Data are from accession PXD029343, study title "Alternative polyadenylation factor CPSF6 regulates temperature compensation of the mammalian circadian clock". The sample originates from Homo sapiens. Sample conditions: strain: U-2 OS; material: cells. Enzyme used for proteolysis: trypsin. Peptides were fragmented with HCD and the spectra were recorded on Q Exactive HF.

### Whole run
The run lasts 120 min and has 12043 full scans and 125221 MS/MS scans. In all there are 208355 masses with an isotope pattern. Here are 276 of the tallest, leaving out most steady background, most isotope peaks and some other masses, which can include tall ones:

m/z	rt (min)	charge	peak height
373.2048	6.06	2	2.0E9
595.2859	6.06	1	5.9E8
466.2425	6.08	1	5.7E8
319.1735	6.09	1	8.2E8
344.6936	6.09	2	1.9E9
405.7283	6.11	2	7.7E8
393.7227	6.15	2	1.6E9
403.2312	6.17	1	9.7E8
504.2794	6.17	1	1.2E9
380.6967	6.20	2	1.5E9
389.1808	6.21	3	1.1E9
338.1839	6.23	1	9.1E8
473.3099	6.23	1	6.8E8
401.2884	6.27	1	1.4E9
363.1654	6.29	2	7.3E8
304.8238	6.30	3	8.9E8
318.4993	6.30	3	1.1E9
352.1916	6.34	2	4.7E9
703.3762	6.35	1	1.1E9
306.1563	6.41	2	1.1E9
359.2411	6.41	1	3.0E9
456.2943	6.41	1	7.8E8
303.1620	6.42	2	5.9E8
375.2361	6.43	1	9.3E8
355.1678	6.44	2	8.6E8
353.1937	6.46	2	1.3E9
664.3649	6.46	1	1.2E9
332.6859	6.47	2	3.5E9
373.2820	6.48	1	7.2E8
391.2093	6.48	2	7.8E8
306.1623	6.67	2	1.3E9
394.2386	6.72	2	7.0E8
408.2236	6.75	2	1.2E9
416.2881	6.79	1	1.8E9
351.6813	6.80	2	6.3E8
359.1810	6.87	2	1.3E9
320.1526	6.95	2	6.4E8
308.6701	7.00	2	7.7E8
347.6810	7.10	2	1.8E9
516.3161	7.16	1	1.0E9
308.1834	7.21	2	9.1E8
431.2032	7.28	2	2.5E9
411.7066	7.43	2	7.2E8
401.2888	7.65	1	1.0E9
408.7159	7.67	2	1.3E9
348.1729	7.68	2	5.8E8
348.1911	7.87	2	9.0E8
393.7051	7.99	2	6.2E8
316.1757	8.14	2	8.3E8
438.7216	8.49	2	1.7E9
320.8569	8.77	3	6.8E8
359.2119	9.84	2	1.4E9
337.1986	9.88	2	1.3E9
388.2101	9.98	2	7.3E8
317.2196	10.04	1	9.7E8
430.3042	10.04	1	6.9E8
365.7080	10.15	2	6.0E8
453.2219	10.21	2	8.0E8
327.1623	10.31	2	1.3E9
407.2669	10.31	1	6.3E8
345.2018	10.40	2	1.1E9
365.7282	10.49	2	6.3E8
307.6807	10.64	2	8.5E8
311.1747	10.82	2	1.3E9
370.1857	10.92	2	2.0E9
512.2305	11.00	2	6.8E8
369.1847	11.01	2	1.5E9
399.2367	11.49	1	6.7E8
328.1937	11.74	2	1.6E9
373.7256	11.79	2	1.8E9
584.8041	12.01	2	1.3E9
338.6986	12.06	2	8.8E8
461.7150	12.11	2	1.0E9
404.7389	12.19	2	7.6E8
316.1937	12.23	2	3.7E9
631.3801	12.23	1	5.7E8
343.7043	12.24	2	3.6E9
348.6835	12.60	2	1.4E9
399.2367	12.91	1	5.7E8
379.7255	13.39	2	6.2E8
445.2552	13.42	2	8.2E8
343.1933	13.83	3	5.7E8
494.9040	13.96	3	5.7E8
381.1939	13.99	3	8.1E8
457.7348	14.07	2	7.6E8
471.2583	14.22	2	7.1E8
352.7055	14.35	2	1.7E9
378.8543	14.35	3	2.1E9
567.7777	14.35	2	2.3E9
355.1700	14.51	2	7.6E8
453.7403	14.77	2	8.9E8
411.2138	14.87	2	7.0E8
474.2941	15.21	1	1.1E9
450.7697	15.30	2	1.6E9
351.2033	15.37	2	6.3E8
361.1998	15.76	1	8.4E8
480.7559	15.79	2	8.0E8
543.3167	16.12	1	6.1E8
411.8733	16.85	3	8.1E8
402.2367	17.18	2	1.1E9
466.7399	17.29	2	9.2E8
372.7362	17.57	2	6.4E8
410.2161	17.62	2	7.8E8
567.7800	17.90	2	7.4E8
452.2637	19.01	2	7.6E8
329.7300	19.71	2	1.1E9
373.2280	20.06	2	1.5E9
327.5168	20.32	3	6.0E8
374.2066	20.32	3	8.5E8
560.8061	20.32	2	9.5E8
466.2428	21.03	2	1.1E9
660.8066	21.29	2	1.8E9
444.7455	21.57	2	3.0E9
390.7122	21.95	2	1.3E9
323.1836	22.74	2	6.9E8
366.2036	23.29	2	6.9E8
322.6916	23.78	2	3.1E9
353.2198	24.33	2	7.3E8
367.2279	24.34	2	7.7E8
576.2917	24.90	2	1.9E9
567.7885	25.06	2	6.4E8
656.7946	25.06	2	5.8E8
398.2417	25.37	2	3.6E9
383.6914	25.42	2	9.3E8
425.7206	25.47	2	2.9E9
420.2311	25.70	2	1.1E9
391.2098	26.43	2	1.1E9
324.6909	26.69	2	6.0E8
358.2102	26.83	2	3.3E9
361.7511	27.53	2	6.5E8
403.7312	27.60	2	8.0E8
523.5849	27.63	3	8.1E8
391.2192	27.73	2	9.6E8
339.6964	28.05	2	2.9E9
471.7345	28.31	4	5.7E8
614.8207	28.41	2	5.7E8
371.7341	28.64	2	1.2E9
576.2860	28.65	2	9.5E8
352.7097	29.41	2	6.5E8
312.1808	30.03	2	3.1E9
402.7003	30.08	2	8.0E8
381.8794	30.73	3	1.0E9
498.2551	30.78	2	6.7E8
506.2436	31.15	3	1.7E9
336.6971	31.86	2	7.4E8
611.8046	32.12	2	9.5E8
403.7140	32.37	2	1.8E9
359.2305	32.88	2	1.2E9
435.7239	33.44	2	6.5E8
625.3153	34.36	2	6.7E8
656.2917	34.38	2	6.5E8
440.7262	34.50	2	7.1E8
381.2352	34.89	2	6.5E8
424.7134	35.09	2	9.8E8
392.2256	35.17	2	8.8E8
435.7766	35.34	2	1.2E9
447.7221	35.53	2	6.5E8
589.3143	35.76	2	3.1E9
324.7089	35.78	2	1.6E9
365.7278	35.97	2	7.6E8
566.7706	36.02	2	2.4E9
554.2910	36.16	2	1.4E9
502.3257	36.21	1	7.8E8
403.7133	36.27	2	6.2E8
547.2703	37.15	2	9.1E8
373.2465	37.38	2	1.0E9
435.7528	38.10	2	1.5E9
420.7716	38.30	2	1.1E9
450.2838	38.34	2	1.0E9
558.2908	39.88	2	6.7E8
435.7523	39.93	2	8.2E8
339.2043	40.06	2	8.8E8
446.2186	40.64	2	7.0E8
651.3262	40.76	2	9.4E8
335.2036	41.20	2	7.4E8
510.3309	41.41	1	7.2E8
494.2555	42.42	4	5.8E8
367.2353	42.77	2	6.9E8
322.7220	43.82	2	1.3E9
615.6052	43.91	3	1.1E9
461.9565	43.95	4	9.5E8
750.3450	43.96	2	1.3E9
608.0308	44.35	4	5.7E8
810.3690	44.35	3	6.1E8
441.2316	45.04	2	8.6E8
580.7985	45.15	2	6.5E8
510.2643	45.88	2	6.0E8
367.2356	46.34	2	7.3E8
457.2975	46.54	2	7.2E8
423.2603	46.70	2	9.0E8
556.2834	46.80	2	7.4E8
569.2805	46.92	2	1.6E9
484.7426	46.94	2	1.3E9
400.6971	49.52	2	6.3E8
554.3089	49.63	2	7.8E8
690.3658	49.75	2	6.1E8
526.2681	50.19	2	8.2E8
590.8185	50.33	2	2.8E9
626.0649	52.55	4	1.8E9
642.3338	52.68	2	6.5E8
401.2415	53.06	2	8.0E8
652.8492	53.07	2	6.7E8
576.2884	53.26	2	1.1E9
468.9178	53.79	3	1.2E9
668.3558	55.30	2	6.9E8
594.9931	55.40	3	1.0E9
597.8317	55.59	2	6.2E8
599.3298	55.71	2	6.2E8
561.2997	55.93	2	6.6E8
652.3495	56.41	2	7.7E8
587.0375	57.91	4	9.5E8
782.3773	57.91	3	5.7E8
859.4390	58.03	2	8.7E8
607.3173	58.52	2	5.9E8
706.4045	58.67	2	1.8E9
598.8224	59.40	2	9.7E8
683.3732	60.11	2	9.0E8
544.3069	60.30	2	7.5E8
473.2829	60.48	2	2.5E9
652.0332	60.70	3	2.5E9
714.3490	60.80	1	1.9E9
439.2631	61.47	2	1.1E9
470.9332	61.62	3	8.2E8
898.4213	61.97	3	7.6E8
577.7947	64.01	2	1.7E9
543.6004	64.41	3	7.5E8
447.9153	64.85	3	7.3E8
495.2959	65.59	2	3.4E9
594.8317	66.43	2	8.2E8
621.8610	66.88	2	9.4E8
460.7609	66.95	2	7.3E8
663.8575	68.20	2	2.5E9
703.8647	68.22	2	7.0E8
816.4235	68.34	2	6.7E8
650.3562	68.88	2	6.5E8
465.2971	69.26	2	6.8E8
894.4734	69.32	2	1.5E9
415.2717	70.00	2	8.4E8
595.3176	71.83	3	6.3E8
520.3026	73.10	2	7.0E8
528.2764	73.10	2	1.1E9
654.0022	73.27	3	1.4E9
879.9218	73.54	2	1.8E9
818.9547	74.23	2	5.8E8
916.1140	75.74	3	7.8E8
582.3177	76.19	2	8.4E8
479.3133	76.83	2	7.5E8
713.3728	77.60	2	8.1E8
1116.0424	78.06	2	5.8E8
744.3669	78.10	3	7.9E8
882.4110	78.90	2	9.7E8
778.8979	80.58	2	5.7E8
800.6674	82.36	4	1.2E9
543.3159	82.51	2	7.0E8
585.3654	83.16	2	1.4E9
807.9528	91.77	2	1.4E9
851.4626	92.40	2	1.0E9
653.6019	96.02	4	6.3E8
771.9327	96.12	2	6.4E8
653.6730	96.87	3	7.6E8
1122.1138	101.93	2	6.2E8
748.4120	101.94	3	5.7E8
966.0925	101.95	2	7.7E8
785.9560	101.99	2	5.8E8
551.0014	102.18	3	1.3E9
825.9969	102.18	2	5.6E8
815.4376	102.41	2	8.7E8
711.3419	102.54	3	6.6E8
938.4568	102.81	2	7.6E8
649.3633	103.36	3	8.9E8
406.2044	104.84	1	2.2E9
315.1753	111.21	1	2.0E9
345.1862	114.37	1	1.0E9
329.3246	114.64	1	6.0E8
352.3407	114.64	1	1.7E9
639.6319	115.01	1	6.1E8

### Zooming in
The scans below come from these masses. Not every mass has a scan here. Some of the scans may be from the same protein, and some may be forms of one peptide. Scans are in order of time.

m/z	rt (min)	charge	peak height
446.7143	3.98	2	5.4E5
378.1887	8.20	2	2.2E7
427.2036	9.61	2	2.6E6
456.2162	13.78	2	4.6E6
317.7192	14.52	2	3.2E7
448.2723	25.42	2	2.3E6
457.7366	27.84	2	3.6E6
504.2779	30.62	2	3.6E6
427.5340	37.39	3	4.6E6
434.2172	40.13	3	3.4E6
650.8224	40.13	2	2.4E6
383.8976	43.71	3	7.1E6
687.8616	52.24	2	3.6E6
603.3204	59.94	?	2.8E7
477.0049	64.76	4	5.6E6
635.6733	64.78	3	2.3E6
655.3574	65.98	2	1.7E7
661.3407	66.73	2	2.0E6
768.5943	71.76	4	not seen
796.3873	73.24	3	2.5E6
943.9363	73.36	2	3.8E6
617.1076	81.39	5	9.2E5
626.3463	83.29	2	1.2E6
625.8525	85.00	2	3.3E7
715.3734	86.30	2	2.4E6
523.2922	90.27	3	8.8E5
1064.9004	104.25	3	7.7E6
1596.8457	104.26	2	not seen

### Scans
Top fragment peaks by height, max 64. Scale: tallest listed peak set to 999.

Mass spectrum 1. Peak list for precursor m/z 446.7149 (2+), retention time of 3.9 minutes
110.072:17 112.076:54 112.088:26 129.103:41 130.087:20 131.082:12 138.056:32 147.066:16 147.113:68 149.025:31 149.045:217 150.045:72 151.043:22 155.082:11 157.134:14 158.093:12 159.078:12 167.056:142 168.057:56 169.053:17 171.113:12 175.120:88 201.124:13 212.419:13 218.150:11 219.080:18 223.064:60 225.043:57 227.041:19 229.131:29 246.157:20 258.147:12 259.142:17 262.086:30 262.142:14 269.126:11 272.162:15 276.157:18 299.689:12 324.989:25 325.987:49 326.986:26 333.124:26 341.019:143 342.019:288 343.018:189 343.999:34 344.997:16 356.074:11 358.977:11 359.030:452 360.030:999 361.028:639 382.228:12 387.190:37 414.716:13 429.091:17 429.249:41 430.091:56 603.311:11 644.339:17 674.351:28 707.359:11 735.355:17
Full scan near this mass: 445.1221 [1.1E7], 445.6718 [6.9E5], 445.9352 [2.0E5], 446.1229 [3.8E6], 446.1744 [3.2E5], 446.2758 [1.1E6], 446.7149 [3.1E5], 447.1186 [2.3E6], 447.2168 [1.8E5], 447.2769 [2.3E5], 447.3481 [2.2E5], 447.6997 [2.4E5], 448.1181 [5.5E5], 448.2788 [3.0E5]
Sequence: AM(+15.99)AAAAQDK - 90%
From: Vasorin (VASN, Q6EMK4)
Assigned peaks: 129.103 [y1-H2O], 130.087 [y1-NH3], 147.113 [y1], 155.082 [b2-CH4SO], 219.080 [b2], 262.142 [y2], 414.716 [precursor-CH4SO²⁺], 603.311 [y6], 674.351 [y7]

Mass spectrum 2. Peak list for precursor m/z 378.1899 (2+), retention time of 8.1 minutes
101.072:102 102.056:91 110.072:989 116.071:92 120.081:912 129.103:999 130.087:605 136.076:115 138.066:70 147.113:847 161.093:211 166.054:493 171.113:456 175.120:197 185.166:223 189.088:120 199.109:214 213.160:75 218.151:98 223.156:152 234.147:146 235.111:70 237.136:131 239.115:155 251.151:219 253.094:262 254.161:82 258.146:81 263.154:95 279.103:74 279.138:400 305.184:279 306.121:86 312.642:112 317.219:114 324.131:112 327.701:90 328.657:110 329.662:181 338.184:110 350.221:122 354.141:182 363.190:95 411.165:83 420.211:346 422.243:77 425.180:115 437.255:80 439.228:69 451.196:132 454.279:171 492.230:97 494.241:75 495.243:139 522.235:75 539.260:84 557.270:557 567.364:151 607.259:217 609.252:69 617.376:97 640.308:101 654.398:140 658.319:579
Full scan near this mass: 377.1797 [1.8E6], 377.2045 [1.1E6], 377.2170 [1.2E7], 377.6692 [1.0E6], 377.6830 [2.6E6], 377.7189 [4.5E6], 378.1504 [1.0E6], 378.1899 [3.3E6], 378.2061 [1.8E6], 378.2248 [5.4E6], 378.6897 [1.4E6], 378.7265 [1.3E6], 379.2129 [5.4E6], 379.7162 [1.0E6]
Sequence: HESPASK - 95%
From: Chromodomain-helicase-DNA-binding protein 5 (CHD5, Q8TDI0)
Assigned peaks: 102.056 [imm. E], 110.072 [imm. H], 129.103 [y1-H2O], 130.087 [y1-NH3], 147.113 [y1], 234.147 [y2], 239.115 [a2], 305.184 [y3], 354.141 [b3], 451.196 [b4], 494.241 [a5], 522.235 [b5]

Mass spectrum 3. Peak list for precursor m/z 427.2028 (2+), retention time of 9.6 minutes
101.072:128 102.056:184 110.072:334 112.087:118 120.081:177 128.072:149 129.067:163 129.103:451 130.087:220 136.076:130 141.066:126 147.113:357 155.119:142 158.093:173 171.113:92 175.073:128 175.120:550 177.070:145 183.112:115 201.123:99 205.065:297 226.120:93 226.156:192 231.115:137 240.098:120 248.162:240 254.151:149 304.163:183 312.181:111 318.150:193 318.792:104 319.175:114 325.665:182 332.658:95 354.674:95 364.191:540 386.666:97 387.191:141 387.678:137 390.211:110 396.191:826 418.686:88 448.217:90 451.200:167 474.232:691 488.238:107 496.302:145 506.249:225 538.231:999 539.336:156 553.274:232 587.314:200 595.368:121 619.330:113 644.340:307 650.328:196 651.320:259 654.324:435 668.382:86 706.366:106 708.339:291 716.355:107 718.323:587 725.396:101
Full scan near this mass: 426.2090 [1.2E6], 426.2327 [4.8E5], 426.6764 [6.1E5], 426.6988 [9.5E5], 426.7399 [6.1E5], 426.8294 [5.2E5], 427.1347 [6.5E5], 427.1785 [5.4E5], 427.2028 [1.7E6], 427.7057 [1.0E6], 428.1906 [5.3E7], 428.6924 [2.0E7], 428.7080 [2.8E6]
Sequence: M(+15.99)SLEETK - 90%
From: G protein pathway suppressor 2 (GPS2, Q13227)
Assigned peaks: 102.056 [imm. E], 129.103 [y1-H2O], 130.087 [y1-NH3], 147.113 [y1], 248.162 [y2], 488.238 [y4-H2O], 506.249 [y4], 619.330 [y5], 706.366 [y6]
Probable co-eluting peptide: M(+15.99)GLSM(+15.99)ER [z=2] - 175.120 [y1], 205.065 [b2], 304.163 [y2], 318.150 [b3], 451.200 [y3], 538.231 [y4], 651.320 [y5], 708.339 [y6]

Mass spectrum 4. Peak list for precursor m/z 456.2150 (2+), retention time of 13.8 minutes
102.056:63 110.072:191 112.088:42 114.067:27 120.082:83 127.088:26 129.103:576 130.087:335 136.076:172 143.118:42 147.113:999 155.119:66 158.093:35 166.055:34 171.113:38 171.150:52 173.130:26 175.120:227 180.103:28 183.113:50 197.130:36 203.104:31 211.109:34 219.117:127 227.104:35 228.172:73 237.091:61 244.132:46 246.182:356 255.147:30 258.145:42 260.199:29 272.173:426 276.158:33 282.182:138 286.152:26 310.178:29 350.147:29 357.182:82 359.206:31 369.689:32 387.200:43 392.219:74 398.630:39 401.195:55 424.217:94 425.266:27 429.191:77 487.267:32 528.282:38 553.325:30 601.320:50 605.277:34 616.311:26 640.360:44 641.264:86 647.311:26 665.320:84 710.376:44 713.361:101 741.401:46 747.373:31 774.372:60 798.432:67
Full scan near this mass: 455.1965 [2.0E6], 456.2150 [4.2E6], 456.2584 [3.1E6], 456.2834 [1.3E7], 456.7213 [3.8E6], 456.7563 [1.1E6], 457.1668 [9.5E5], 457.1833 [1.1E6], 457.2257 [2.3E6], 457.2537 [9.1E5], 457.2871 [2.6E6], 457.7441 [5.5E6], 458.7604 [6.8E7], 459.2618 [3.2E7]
Sequence: M(+15.99)VEM(+15.99)LEK - 98%
From: p21-activated protein kinase-interacting protein 1 (PAK1IP1, Q9NWT1)
Assigned peaks: 102.056 [imm. E], 129.103 [y1-H2O], 130.087 [y1-NH3], 147.113 [y1], 183.113 [b2-CH4SO], 219.117 [a2], 258.145 [y2-H2O], 276.158 [y2], 424.217 [precursor-CH4SO²⁺], 601.320 [y5-CH4SO], 647.311 [y5-H2O], 665.320 [y5], 747.373 [y6-NH3]

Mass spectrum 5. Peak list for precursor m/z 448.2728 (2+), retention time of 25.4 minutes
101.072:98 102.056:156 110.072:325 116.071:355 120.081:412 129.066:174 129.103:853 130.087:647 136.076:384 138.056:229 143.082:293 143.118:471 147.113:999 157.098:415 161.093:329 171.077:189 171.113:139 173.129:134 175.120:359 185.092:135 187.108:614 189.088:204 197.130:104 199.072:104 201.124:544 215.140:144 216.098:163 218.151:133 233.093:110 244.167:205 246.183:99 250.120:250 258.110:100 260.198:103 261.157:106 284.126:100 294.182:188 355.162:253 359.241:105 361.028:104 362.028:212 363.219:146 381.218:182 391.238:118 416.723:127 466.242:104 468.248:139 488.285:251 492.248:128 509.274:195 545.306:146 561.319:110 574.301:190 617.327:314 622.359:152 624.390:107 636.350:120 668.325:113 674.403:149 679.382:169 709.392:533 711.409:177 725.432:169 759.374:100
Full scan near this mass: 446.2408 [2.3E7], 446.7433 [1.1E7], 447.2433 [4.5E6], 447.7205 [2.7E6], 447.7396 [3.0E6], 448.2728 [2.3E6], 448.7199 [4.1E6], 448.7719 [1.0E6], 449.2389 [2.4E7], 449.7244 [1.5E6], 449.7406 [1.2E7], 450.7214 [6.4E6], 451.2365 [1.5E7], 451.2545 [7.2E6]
Sequence: GLTHNLLK - 99%
From: Protein mono-ADP-ribosyltransferase PARP14 (PARP14, Q460N5)
Assigned peaks: 110.072 [imm. H], 129.103 [y1-H2O], 130.087 [y1-NH3], 143.118 [a2], 147.113 [y1], 171.113 [b2], 244.167 [y4²⁺], 260.198 [y2], 363.219 [y6²⁺], 466.242 [LTHN internal], 624.390 [y5], 636.350 [b6], 725.432 [y6]
Probable co-eluting peptide: STSIQSFK [z=2] - 189.088 [b2], 294.182 [y2], 381.218 [y3], 509.274 [y4], 622.359 [y5], 709.392 [y6]

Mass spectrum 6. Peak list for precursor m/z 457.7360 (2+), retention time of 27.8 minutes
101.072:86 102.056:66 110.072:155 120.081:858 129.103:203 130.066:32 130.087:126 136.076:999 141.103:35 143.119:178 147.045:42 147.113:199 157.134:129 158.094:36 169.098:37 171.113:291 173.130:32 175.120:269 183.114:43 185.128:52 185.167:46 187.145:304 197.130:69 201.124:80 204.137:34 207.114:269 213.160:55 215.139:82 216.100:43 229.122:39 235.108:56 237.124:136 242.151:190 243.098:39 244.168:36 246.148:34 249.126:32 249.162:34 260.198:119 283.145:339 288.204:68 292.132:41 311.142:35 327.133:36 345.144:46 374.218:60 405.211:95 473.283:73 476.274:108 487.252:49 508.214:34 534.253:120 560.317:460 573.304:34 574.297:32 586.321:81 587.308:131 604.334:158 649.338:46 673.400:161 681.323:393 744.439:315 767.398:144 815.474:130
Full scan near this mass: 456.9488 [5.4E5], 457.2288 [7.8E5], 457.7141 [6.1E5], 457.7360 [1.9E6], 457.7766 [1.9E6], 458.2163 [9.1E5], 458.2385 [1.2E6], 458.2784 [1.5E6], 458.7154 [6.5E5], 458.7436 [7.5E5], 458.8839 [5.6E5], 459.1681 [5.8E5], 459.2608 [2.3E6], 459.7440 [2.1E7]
Sequence: FYQSEIK - 98%
From: Protein mono-ADP-ribosyltransferase PARP14 (PARP14, Q460N5)
Assigned peaks: 101.072 [imm. Q], 102.056 [imm. E], 120.081 [imm. F], 129.103 [y1-H2O], 130.087 [y1-NH3], 136.076 [imm. Y], 147.113 [y1], 260.198 [y2], 283.145 [a2], 311.142 [b2], 327.133 [QSE-H2O internal], 345.144 [QSE internal], 476.274 [y4], 586.321 [y5-H2O], 587.308 [y5-NH3], 604.334 [y5], 767.398 [y6]
Probable co-eluting peptide: VAAISVAQR [z=2] - 171.113 [b2], 175.120 [y1], 242.151 [b3], 374.218 [y3], 473.283 [y4], 560.317 [y5], 673.400 [y6], 744.439 [y7], 815.474 [y8]

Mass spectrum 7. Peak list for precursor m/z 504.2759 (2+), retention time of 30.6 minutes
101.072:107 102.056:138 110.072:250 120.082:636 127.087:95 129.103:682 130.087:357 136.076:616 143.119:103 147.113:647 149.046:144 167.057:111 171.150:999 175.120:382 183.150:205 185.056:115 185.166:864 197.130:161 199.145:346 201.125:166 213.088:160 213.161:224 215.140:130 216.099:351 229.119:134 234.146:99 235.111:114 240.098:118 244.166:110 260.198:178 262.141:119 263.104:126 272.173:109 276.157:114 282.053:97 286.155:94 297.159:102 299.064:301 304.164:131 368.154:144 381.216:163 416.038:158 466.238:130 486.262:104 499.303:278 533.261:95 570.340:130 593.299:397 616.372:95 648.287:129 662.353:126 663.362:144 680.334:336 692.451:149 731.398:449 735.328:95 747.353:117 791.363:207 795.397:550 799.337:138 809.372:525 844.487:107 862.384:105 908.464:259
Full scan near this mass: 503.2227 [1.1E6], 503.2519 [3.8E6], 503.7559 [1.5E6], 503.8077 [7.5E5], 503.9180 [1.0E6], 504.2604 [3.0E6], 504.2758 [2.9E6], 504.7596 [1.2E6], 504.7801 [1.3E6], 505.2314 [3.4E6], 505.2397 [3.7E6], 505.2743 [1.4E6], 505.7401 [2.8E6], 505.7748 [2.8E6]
Sequence: VLDTIM(+15.99)ATK - 99%
From: Protein mono-ADP-ribosyltransferase PARP14 (PARP14, Q460N5)
Assigned peaks: 129.103 [y1-H2O], 130.087 [y1-NH3], 147.113 [y1], 185.166 [a2], 213.161 [b2], 466.238 [y4], 616.372 [y6-CH4SO], 662.353 [y6-H2O], 731.398 [y7-CH4SO], 795.397 [y7], 844.487 [y8-CH4SO]
Probable co-eluting peptide: FDVDAADEK [z=2] - 263.104 [b2], 276.157 [y2], 533.261 [y5], 648.287 [y6], 747.353 [y7], 862.384 [y8]

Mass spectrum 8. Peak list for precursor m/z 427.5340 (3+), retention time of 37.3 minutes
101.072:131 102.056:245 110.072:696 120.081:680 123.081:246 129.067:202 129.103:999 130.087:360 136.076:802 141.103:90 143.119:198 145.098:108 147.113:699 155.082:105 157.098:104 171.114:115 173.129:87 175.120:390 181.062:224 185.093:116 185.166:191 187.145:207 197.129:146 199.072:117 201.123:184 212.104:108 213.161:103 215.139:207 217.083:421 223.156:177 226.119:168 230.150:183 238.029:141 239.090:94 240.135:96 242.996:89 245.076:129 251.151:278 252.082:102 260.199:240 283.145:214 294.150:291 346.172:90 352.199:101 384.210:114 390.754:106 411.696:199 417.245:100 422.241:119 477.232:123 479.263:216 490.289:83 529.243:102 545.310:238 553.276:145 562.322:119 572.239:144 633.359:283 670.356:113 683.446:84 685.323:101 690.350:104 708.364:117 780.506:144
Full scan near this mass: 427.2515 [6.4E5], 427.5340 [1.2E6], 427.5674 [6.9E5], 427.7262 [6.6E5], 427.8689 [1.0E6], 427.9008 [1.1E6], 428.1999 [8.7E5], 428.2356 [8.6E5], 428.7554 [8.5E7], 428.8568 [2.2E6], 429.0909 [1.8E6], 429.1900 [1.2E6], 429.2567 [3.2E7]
Sequence: DETIHIYDM(+15.99)K - 99%
From: p21-activated protein kinase-interacting protein 1 (PAK1IP1, Q9NWT1)
Assigned peaks: 102.056 [imm. E], 110.072 [imm. H], 129.103 [y1-H2O], 130.087 [y1-NH3], 136.076 [imm. Y], 147.113 [y1], 217.083 [a2], 230.150 [y2-CH4SO], 245.076 [b2], 294.150 [y2], 346.172 [b6-H2O²⁺], 352.199 [TIH internal], 411.696 [y6²⁺], 529.243 [HIYD internal], 572.239 [y4], 685.323 [y5]

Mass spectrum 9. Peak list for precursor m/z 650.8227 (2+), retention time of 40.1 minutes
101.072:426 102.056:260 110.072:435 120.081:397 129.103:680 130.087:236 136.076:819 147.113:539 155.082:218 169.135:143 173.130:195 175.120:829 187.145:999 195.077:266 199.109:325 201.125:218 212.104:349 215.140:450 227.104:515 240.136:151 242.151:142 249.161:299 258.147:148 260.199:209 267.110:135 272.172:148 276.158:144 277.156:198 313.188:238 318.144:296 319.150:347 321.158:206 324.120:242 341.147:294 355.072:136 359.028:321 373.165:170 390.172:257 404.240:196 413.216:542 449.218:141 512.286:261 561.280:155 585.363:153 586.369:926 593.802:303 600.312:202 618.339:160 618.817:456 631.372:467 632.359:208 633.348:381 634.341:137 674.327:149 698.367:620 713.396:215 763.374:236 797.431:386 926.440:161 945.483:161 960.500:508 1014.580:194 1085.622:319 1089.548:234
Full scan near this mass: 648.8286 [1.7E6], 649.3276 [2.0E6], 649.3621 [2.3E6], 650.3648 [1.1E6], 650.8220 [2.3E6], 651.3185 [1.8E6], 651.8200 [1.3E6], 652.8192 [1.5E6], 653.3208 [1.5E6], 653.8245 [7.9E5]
Sequence: NPEYVWVHEK - 99%
From: Probable ATP-dependent RNA helicase DDX10 (DDX10, Q13206)
Assigned peaks: 102.056 [imm. E], 110.072 [imm. H], 129.103 [y1-H2O], 130.087 [y1-NH3], 136.076 [imm. Y], 147.113 [y1], 195.077 [b2-NH3], 212.104 [b2], 258.147 [y2-H2O], 276.158 [y2], 324.120 [b3-NH3], 341.147 [b3], 413.216 [y3], 449.218 [YVW internal], 512.286 [y4], 593.802 [y9²⁺], 698.367 [y5], 797.431 [y6], 960.500 [y7], 1089.548 [y8]

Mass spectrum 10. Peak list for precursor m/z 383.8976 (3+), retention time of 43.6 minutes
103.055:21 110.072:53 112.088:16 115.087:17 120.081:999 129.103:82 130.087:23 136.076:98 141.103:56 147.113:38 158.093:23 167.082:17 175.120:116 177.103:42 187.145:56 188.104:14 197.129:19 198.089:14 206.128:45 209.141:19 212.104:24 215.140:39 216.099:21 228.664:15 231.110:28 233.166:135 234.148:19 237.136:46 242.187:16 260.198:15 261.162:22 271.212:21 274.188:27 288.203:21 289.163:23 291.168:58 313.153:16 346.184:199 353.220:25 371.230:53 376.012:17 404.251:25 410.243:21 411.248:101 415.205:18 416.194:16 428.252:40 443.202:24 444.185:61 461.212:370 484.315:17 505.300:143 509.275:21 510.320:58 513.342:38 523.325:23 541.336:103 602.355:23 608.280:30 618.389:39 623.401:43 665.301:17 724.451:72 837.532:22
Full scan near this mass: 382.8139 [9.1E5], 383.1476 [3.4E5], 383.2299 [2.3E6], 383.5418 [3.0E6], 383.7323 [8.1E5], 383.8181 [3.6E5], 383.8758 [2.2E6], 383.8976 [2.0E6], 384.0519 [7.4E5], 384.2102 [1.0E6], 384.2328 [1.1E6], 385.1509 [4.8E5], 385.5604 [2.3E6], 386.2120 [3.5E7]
Sequence: no reliable match

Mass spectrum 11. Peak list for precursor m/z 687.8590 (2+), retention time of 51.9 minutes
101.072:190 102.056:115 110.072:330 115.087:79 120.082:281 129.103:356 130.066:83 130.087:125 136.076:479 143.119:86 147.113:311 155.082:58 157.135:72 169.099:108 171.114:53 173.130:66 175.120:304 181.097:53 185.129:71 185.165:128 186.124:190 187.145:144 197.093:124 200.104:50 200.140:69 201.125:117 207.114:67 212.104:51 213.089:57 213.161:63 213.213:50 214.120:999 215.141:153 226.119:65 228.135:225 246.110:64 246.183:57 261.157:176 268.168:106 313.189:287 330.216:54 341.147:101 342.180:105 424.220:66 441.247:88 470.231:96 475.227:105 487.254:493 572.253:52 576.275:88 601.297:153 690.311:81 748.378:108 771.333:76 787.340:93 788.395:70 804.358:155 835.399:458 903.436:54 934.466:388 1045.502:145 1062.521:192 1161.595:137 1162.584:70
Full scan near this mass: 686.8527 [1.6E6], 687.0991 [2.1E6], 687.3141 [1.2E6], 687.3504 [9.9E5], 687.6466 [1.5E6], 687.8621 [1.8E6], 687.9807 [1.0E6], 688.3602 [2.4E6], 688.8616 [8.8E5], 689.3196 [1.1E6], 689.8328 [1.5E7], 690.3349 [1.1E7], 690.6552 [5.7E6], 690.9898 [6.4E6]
Sequence: VNVQVSFNPENK - 99%
From: Protein mono-ADP-ribosyltransferase PARP14 (PARP14, Q460N5)
Assigned peaks: 101.072 [imm. Q], 102.056 [imm. E], 120.082 [imm. F], 129.103 [y1-H2O], 130.087 [y1-NH3], 147.113 [y1], 186.124 [a2], 197.093 [b2-NH3], 200.140 [VQ-CO internal], 212.104 [NP internal], 214.120 [b2], 228.135 [VQ internal], 261.157 [y2], 313.189 [b3], 341.147 [NPE internal], 342.180 [NVQ internal], 424.220 [b4-NH3], 441.247 [b4], 470.231 [y4-NH3], 487.254 [y4], 601.297 [y5], 835.399 [y7], 934.466 [y8], 1045.502 [y9-NH3], 1062.521 [y9], 1161.595 [y10]

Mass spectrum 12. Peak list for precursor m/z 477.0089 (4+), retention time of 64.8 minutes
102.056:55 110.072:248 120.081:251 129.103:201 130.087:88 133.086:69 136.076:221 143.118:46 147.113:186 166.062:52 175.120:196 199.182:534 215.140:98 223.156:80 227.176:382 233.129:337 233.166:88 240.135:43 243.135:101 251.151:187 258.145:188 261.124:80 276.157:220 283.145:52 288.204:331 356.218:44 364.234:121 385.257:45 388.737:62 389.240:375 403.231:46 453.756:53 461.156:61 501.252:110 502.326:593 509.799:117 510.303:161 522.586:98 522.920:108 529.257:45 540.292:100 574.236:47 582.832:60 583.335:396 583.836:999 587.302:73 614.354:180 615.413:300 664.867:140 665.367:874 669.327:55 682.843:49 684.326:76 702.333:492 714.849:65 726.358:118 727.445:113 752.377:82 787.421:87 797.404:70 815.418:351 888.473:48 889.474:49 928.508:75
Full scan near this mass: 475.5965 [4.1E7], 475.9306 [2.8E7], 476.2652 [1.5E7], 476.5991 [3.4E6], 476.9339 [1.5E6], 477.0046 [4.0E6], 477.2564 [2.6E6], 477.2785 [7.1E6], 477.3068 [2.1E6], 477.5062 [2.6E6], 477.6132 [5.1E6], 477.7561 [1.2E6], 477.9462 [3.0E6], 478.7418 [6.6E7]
Sequence: LLLHLEELQM(+15.99)EHDIR - 90%
From: Helicase MOV-10 (MOV10, Q9HCE1)
Assigned peaks: 102.056 [imm. E], 110.072 [imm. H], 175.120 [y1], 199.182 [a2], 227.176 [b2], 288.204 [y2], 403.231 [y3], 522.586 [y12³⁺], 522.920 [y12³⁺+i], 529.257 [y8²⁺], 540.292 [y4], 682.843 [y11-CH4SO²⁺], 714.849 [y11²⁺], 752.377 [y6-CH4SO]
Probable co-eluting peptide: KLTEDDLILLEK [z=3] - 147.113 [y1], 276.157 [y2], 389.240 [y3], 502.326 [y4], 587.302 [b5], 615.413 [y5], 702.333 [b6], 815.418 [b7], 928.508 [b8]

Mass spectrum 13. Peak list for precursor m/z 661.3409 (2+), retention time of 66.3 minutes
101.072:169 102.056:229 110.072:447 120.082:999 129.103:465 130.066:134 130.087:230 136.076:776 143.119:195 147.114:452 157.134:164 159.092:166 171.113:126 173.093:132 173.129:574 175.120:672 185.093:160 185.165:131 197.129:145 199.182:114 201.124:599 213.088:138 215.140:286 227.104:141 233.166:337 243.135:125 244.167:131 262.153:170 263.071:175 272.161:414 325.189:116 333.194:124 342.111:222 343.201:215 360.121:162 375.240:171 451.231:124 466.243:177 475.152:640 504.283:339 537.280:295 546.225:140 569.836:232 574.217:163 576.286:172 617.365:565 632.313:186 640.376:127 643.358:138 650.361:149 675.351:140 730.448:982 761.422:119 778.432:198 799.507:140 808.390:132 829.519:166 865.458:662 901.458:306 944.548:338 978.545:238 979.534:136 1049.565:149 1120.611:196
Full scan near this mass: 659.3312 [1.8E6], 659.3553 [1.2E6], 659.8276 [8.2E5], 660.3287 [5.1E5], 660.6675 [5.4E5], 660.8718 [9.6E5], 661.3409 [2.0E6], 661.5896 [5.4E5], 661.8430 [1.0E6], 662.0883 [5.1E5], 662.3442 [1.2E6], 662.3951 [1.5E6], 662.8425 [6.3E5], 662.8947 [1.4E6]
Sequence: ETM(+15.99)DVLLEISR - 99%
From: Mitotic-spindle organizing protein 1 (MZT1, Q08AG7)
Assigned peaks: 102.056 [a1], 175.120 [y1], 213.088 [b2-H2O], 262.153 [y2], 360.121 [b3-H2O], 375.240 [y3], 475.152 [b4-H2O], 504.283 [y4], 574.217 [b5-H2O], 617.365 [y5], 730.448 [y6], 829.519 [y7], 944.548 [y8]

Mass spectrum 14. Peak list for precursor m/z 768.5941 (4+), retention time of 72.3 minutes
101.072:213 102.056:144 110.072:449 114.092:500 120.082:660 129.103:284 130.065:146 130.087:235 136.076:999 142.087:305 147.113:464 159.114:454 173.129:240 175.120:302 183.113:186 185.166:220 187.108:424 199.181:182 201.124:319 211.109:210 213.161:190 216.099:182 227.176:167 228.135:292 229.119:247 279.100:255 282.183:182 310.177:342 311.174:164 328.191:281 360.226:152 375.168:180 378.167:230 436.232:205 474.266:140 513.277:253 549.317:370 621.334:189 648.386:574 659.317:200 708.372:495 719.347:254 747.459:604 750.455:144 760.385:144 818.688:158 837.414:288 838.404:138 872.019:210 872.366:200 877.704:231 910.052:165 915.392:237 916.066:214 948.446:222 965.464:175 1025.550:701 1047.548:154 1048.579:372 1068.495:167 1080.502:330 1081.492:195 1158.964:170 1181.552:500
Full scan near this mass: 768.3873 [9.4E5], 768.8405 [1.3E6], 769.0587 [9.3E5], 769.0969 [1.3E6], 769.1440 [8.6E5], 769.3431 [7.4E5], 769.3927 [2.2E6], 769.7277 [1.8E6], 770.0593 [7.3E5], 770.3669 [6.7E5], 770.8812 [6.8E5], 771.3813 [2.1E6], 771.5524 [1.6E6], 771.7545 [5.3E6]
Sequence: (+42.01)-VSVINTVDTSHEDM(+15.99)IHDAQM(+15.99)DYYGTR - 90%
From: Protein SEC13 homolog (SEC13, P55735)
Assigned peaks: 101.072 [imm. Q], 102.056 [imm. E], 110.072 [imm. H], 114.092 [a1], 136.076 [imm. Y], 142.087 [b1], 175.120 [y1], 201.124 [a2], 211.109 [b2-H2O], 229.119 [b2], 310.177 [b3-H2O], 328.191 [b3], 659.317 [y5], 877.704 [y22³⁺], 915.392 [y23³⁺], 1158.964 [y19²⁺]
Probable co-eluting peptide: GAHGIIVVYDVTDQESFNNVK [z=3] - 147.113 [y1], 360.226 [y3], 436.232 [b5], 474.266 [y4], 549.317 [b6], 621.334 [y5], 648.386 [b7], 708.372 [y6], 747.459 [b8], 837.414 [y7], 1025.550 [b10], 1080.502 [y9], 1181.552 [y10]

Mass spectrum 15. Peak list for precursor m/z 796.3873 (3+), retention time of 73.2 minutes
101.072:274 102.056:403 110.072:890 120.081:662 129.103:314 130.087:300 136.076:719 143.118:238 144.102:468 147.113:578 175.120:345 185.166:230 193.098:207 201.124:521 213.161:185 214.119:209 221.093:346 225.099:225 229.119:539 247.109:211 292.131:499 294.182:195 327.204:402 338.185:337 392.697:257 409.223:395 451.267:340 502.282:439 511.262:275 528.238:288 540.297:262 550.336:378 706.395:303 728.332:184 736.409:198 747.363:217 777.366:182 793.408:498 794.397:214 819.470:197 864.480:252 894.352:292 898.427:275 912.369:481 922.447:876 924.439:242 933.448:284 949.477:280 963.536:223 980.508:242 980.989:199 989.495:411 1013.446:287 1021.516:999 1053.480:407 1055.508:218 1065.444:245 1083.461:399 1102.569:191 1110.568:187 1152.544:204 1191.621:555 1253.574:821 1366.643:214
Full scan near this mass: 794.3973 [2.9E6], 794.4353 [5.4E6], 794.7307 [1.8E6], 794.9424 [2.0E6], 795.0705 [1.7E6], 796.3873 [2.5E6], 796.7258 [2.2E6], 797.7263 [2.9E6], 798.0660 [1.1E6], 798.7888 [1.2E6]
Sequence: unknown

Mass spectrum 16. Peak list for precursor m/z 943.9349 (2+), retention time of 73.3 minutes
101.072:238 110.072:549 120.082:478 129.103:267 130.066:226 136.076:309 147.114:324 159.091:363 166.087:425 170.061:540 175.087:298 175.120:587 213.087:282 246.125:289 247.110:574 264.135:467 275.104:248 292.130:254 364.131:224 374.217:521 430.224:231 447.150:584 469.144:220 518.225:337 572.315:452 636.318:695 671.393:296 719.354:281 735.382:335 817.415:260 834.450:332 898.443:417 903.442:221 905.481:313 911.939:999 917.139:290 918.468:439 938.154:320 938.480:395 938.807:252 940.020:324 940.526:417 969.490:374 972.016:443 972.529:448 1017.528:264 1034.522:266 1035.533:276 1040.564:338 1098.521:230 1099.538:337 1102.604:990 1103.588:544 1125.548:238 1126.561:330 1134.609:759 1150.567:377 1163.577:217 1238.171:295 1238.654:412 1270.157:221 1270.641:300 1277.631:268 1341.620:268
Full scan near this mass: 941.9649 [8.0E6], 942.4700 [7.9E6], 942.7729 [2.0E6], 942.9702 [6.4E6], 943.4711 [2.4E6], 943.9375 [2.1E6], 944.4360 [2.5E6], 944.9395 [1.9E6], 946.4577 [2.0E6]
Sequence: WPDFN(+0.98)QEAYVGGTM(+15.99)VR - 50%; else WPDFNQEAYVGGTM(+15.99)VR as its M+1 isotope - 35%; else WPDFNQ(+0.98)EAYVGGTM(+15.99)VR - 5%
From: Polypeptide N-acetylgalactosaminyltransferase 2 (GALNT2, Q10471)
Assigned peaks (top candidate): 101.072 [imm. Q], 120.082 [imm. F], 136.076 [imm. Y], 159.091 [imm. W], 175.120 [y1], 572.315 [y6-CH4SO], 636.318 [y6], 735.382 [y7], 834.450 [y8-CH4SO], 898.443 [y8], 905.481 [y9-CH4SO], 969.490 [y9], 1098.521 [y10], 1341.620 [y12]

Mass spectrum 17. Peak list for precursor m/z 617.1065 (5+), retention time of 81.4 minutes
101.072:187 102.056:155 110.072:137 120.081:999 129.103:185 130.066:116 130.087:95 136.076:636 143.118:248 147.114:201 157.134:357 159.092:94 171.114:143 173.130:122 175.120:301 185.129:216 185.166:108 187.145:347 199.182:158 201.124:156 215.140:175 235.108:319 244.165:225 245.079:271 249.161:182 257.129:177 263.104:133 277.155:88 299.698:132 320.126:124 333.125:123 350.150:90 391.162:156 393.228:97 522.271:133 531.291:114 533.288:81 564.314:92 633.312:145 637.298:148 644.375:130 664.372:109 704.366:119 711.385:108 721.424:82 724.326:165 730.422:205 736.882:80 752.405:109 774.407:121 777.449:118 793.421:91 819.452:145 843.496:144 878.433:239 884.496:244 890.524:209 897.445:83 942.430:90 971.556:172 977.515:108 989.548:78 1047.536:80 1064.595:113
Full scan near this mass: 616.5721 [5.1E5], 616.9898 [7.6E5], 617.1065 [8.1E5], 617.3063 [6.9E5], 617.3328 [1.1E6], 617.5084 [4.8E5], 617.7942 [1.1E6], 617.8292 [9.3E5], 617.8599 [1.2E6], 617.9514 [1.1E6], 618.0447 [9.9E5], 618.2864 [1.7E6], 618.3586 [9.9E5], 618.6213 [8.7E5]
Sequence: TLQEVHFLLHPSDHENIQAFSDEFAR as its M+1 isotope - 80%; else TLQEVHFLLHPSDHEN(+0.98)IQAFSDEFAR - 5%; else something else - 15%
From: Protein mono-ADP-ribosyltransferase PARP14 (PARP14, Q460N5)
Assigned peaks (top candidate): 101.072 [imm. Q], 102.056 [imm. E], 110.072 [imm. H], 120.081 [imm. F], 175.120 [y1], 187.145 [a2], 215.140 [b2], 393.228 [y3], 522.271 [y4], 633.312 [b16³⁺], 637.298 [y5], 724.326 [y6], 942.430 [y8], 1064.595 [b9-NH3]

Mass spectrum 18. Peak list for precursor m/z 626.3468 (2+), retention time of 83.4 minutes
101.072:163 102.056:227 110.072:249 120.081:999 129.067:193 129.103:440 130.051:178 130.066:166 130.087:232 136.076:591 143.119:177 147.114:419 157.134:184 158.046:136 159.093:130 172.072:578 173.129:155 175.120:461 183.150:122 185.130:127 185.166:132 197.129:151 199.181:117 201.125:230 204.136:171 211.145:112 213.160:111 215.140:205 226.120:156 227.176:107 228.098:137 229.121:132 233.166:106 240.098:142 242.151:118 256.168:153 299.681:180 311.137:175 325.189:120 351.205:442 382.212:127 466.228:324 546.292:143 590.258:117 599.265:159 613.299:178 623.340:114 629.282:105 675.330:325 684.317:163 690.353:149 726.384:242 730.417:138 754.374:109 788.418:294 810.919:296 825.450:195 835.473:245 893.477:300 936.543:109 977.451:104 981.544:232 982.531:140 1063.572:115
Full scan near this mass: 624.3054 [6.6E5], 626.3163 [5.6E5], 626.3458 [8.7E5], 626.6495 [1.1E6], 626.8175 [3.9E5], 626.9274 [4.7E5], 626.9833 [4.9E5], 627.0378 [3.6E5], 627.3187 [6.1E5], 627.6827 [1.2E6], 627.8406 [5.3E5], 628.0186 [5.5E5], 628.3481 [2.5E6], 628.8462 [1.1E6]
Sequence: GNVGVVLFN(+0.98)FGK - 99%
From: Deoxyuridine 5'-triphosphate nucleotidohydrolase, mitochondrial (DUT, P33316)
Assigned peaks: 120.081 [imm. F], 129.103 [y1-H2O], 130.087 [y1-NH3], 147.114 [y1], 172.072 [b2], 204.136 [y2], 256.168 [VGV internal], 311.137 [b4-NH3], 351.205 [y3], 466.228 [y4], 613.299 [y5], 726.384 [y6], 825.450 [y7], 981.544 [y9], 1063.572 [y10-NH3]

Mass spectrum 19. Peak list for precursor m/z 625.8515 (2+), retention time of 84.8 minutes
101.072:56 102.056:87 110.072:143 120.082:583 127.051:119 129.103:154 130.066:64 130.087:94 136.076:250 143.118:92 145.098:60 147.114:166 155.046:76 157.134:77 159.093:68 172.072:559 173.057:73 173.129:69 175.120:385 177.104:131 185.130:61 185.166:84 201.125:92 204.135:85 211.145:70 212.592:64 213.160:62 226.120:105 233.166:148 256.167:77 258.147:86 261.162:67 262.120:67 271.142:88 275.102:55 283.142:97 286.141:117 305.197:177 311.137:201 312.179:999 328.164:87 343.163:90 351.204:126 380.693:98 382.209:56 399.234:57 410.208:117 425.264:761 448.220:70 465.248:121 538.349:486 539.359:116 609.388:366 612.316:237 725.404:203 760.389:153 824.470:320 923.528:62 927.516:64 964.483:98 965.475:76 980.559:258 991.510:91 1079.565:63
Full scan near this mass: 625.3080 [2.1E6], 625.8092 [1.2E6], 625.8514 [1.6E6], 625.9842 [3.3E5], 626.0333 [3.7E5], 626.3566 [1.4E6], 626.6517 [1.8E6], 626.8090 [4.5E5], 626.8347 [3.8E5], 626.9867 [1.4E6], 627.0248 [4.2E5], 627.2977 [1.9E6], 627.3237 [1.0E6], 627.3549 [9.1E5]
Against scan 18, this peptide measures about 0.99 Da lighter. Recurring here: that scan's b2, y1, y2 and y3. Shifted by that mass: that scan's y4 to 465.248, y5 to 612.316, y6 to 725.404, y7 to 824.470, y9 to 980.559.
Sequence: GNVGVVLFNFGK - 99%
From: Deoxyuridine 5'-triphosphate nucleotidohydrolase, mitochondrial (DUT, P33316)
Assigned peaks: 120.082 [imm. F], 129.103 [y1-H2O], 130.087 [y1-NH3], 147.114 [y1], 155.046 [b2-NH3], 172.072 [b2], 204.135 [y2], 256.167 [VGV internal], 271.142 [b3], 311.137 [b4-NH3], 328.164 [b4], 351.204 [y3], 410.208 [b5-NH3], 448.220 [y4-NH3], 465.248 [y4], 612.316 [y5], 725.404 [y6], 824.470 [y7], 980.559 [y9]

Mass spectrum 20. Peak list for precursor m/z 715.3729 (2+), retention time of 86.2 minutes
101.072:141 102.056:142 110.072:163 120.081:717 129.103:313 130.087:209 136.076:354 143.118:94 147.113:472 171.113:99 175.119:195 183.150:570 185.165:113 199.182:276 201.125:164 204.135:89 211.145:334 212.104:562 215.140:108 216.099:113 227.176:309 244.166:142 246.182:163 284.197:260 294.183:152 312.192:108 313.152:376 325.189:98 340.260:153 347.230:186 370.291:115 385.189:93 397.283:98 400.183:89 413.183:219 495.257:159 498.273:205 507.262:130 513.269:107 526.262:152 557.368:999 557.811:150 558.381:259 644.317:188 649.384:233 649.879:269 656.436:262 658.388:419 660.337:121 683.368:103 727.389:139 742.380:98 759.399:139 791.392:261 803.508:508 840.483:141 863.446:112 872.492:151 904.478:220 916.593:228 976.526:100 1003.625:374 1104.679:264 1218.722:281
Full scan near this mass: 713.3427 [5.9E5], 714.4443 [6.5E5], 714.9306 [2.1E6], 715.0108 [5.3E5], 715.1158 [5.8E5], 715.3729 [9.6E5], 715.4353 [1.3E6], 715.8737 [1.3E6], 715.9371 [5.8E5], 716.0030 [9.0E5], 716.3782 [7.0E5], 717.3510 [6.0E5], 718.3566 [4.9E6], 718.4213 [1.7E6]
Sequence: (-17.03)-QGFPIIFHGVM(+15.99)GK - 99%
From: Helicase MOV-10 (MOV10, Q9HCE1)
Assigned peaks: 101.072 [imm. Q], 110.072 [imm. H], 120.081 [imm. F], 129.103 [y1-H2O], 130.087 [y1-NH3], 147.113 [y1], 204.135 [y2], 385.189 [a4], 413.183 [b4], 498.273 [a5], 507.262 [y5], 526.262 [b5], 557.811 [y10²⁺], 644.317 [y6], 683.368 [precursor-CH4SO²⁺], 727.389 [y7-CH4SO], 791.392 [y7], 904.478 [y8]

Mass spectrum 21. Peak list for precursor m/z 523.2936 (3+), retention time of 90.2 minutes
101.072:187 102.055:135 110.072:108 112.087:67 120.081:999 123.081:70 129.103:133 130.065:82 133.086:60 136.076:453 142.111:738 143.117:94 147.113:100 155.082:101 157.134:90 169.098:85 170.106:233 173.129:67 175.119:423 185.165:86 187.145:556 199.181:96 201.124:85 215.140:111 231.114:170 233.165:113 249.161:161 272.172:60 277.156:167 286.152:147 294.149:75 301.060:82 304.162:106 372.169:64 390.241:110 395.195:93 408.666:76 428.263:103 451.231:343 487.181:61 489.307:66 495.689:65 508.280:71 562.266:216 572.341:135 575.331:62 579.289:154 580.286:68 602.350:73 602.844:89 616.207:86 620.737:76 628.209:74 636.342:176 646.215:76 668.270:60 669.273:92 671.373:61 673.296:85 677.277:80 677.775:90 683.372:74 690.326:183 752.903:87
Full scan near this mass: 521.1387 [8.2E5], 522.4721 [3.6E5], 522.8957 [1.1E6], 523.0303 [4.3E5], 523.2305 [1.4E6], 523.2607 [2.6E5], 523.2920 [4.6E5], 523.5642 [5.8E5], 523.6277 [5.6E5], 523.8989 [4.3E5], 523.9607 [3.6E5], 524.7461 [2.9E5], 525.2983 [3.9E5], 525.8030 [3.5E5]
Sequence: YLLVPAFQGALTM(+15.99)K - 99%
From: Immunoglobulin-binding protein 1 (IGBP1, P78318)
Assigned peaks: 101.072 [imm. Q], 120.081 [imm. F], 129.103 [y1-H2O], 136.076 [imm. Y], 147.113 [y1], 249.161 [a2], 277.156 [b2], 294.149 [y2], 390.241 [b3], 395.195 [y3], 489.307 [b4], 508.280 [y4], 572.341 [y6-CH4SO], 636.342 [y6]

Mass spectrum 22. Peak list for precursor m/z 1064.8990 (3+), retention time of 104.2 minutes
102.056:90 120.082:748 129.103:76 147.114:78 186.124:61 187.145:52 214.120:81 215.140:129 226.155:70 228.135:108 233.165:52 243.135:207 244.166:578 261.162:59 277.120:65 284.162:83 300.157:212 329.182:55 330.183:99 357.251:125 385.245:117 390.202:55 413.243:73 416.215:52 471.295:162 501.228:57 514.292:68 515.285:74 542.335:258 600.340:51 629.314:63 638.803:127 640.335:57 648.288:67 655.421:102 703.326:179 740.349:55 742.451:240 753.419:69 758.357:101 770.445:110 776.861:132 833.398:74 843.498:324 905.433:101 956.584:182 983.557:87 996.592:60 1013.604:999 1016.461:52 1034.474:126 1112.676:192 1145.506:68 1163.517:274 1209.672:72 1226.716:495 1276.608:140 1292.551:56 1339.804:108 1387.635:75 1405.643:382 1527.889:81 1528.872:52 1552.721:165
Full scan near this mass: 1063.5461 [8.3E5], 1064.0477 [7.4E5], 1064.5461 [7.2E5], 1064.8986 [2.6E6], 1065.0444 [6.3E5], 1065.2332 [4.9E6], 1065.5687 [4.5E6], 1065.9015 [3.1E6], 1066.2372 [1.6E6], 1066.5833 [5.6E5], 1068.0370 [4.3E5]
Sequence: LEGLTDEFEELEFLSTINVGLTSIANLPK - 99%
From: Acidic leucine-rich nuclear phosphoprotein 32 family member A (ANP32A, P39687)
Assigned peaks: 102.056 [imm. E], 120.082 [imm. F], 129.103 [y1-H2O], 147.114 [y1], 186.124 [NV-CO internal], 214.120 [NV internal], 215.140 [a2], 226.155 [y2-H2O], 228.135 [IN internal], 233.165 [FL-CO internal], 243.135 [b2], 244.166 [y2], 261.162 [FL internal], 277.120 [EF internal], 300.157 [b3], 329.182 [TIN internal], 357.251 [y3], 385.245 [a4], 390.202 [LEF internal], 413.243 [b4], 416.215 [STIN internal], 471.295 [y4], 514.292 [b5], 542.335 [y5], 629.314 [b6], 655.421 [y6], 740.349 [b7-H2O], 742.451 [y7], 758.357 [b7], 843.498 [y8], 905.433 [b8], 956.584 [y9], 1013.604 [y10], 1016.461 [b9-H2O], 1034.474 [b9], 1112.676 [y11], 1145.506 [b10-H2O], 1163.517 [b10], 1226.716 [y12], 1276.608 [b11], 1339.804 [y13], 1387.635 [b12-H2O], 1405.643 [b12], 1527.889 [y15], 1552.721 [b13]

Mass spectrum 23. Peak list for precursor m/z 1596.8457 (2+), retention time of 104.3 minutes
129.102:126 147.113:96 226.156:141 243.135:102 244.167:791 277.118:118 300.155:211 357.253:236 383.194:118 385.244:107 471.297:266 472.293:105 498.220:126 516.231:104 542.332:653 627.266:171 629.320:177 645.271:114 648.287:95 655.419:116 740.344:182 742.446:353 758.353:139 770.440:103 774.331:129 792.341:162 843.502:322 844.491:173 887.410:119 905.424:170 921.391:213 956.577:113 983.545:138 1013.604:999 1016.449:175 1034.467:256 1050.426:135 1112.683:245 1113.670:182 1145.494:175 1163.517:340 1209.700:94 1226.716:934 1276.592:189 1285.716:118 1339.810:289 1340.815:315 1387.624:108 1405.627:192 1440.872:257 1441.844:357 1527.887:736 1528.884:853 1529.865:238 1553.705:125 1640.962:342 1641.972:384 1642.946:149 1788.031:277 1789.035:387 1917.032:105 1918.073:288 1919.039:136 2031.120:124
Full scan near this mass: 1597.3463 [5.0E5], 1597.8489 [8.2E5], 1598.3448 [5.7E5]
Same neutral mass as scan 22, at another charge and at about the same time. Shared peaks include that scan's y7, y8, y9, y10, y11, y12, y13 and y15.
Sequence: LEGLTDEFEELEFLSTINVGLTSIANLPK - 99%
From: Acidic leucine-rich nuclear phosphoprotein 32 family member A (ANP32A, P39687)
Assigned peaks: 129.102 [y1-H2O], 147.113 [y1], 226.156 [y2-H2O], 243.135 [b2], 244.167 [y2], 277.118 [EF internal], 300.155 [b3], 357.253 [y3], 471.297 [y4], 542.332 [y5], 629.320 [b6], 655.419 [y6], 740.344 [b7-H2O], 742.446 [y7], 758.353 [b7], 843.502 [y8], 887.410 [b8-H2O], 905.424 [b8], 956.577 [y9], 1013.604 [y10], 1016.449 [b9-H2O], 1034.467 [b9], 1112.683 [y11], 1145.494 [b10-H2O], 1163.517 [b10], 1209.700 [y12-NH3], 1226.716 [y12], 1276.592 [b11], 1339.810 [y13], 1340.815 [y13+i], 1387.624 [b12-H2O], 1405.627 [b12], 1527.887 [y15], 1528.884 [y15+i], 1640.962 [y16], 1641.972 [y16+i], 1788.031 [y17], 1789.035 [y17+i], 1917.032 [y18]

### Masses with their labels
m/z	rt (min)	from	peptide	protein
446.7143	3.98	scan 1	AM(+15.99)AAAAQDK	VASN
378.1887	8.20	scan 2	HESPASK	CHD5
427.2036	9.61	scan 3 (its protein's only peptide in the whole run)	M(+15.99)SLEETK	GPS2 (rests on one peptide)
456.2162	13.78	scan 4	M(+15.99)VEM(+15.99)LEK	PAK1IP1
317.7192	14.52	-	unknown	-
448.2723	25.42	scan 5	GLTHNLLK	PARP14
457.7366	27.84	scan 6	FYQSEIK	PARP14
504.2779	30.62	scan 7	VLDTIM(+15.99)ATK	PARP14
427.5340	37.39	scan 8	DETIHIYDM(+15.99)K	PAK1IP1
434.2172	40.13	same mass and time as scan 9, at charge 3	NPEYVWVHEK	DDX10
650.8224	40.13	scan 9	NPEYVWVHEK	DDX10
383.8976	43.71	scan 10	unknown	-
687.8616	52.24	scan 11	VNVQVSFNPENK	PARP14
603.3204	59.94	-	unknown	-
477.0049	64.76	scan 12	LLLHLEELQM(+15.99)EHDIR	MOV10
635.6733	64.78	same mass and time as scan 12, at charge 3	LLLHLEELQM(+15.99)EHDIR	MOV10
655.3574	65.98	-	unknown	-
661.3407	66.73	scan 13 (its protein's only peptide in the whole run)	ETM(+15.99)DVLLEISR	MZT1 (rests on one peptide)
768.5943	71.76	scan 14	(+42.01)-VSVINTVDTSHEDM(+15.99)IHDAQM(+15.99)DYYGTR	SEC13
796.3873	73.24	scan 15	unknown	-
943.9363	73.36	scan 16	WPDFN(+0.98)QEAYVGGTM(+15.99)VR (modification uncertain)	GALNT2
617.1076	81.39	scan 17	TLQEVHFLLHPSDHENIQAFSDEFAR as its M+1 isotope (uncertain)	PARP14
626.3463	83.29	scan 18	GNVGVVLFN(+0.98)FGK	DUT
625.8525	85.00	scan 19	GNVGVVLFNFGK	DUT
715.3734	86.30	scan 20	(-17.03)-QGFPIIFHGVM(+15.99)GK	MOV10
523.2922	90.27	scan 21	YLLVPAFQGALTM(+15.99)K	IGBP1
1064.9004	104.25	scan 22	LEGLTDEFEELEFLSTINVGLTSIANLPK	ANP32A
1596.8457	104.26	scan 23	LEGLTDEFEELEFLSTINVGLTSIANLPK	ANP32A

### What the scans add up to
- Scans 4 and 8: 2 peptides of p21-activated protein kinase-interacting protein 1 (PAK1IP1, Q9NWT1). These scans cover residues 61-70 and 375-381 of its 392 residues.
- Scans 5, 6, 7, 11 and 17: 5 peptides of Protein mono-ADP-ribosyltransferase PARP14 (PARP14, Q460N5). These scans cover residues 279-287, 616-623, 700-711, 760-766 and 1163-1188 of its 1801 residues.
- Scans 12 and 20: 2 peptides of Helicase MOV-10 (MOV10, Q9HCE1). These scans cover residues 342-356 and 772-784 of its 1003 residues.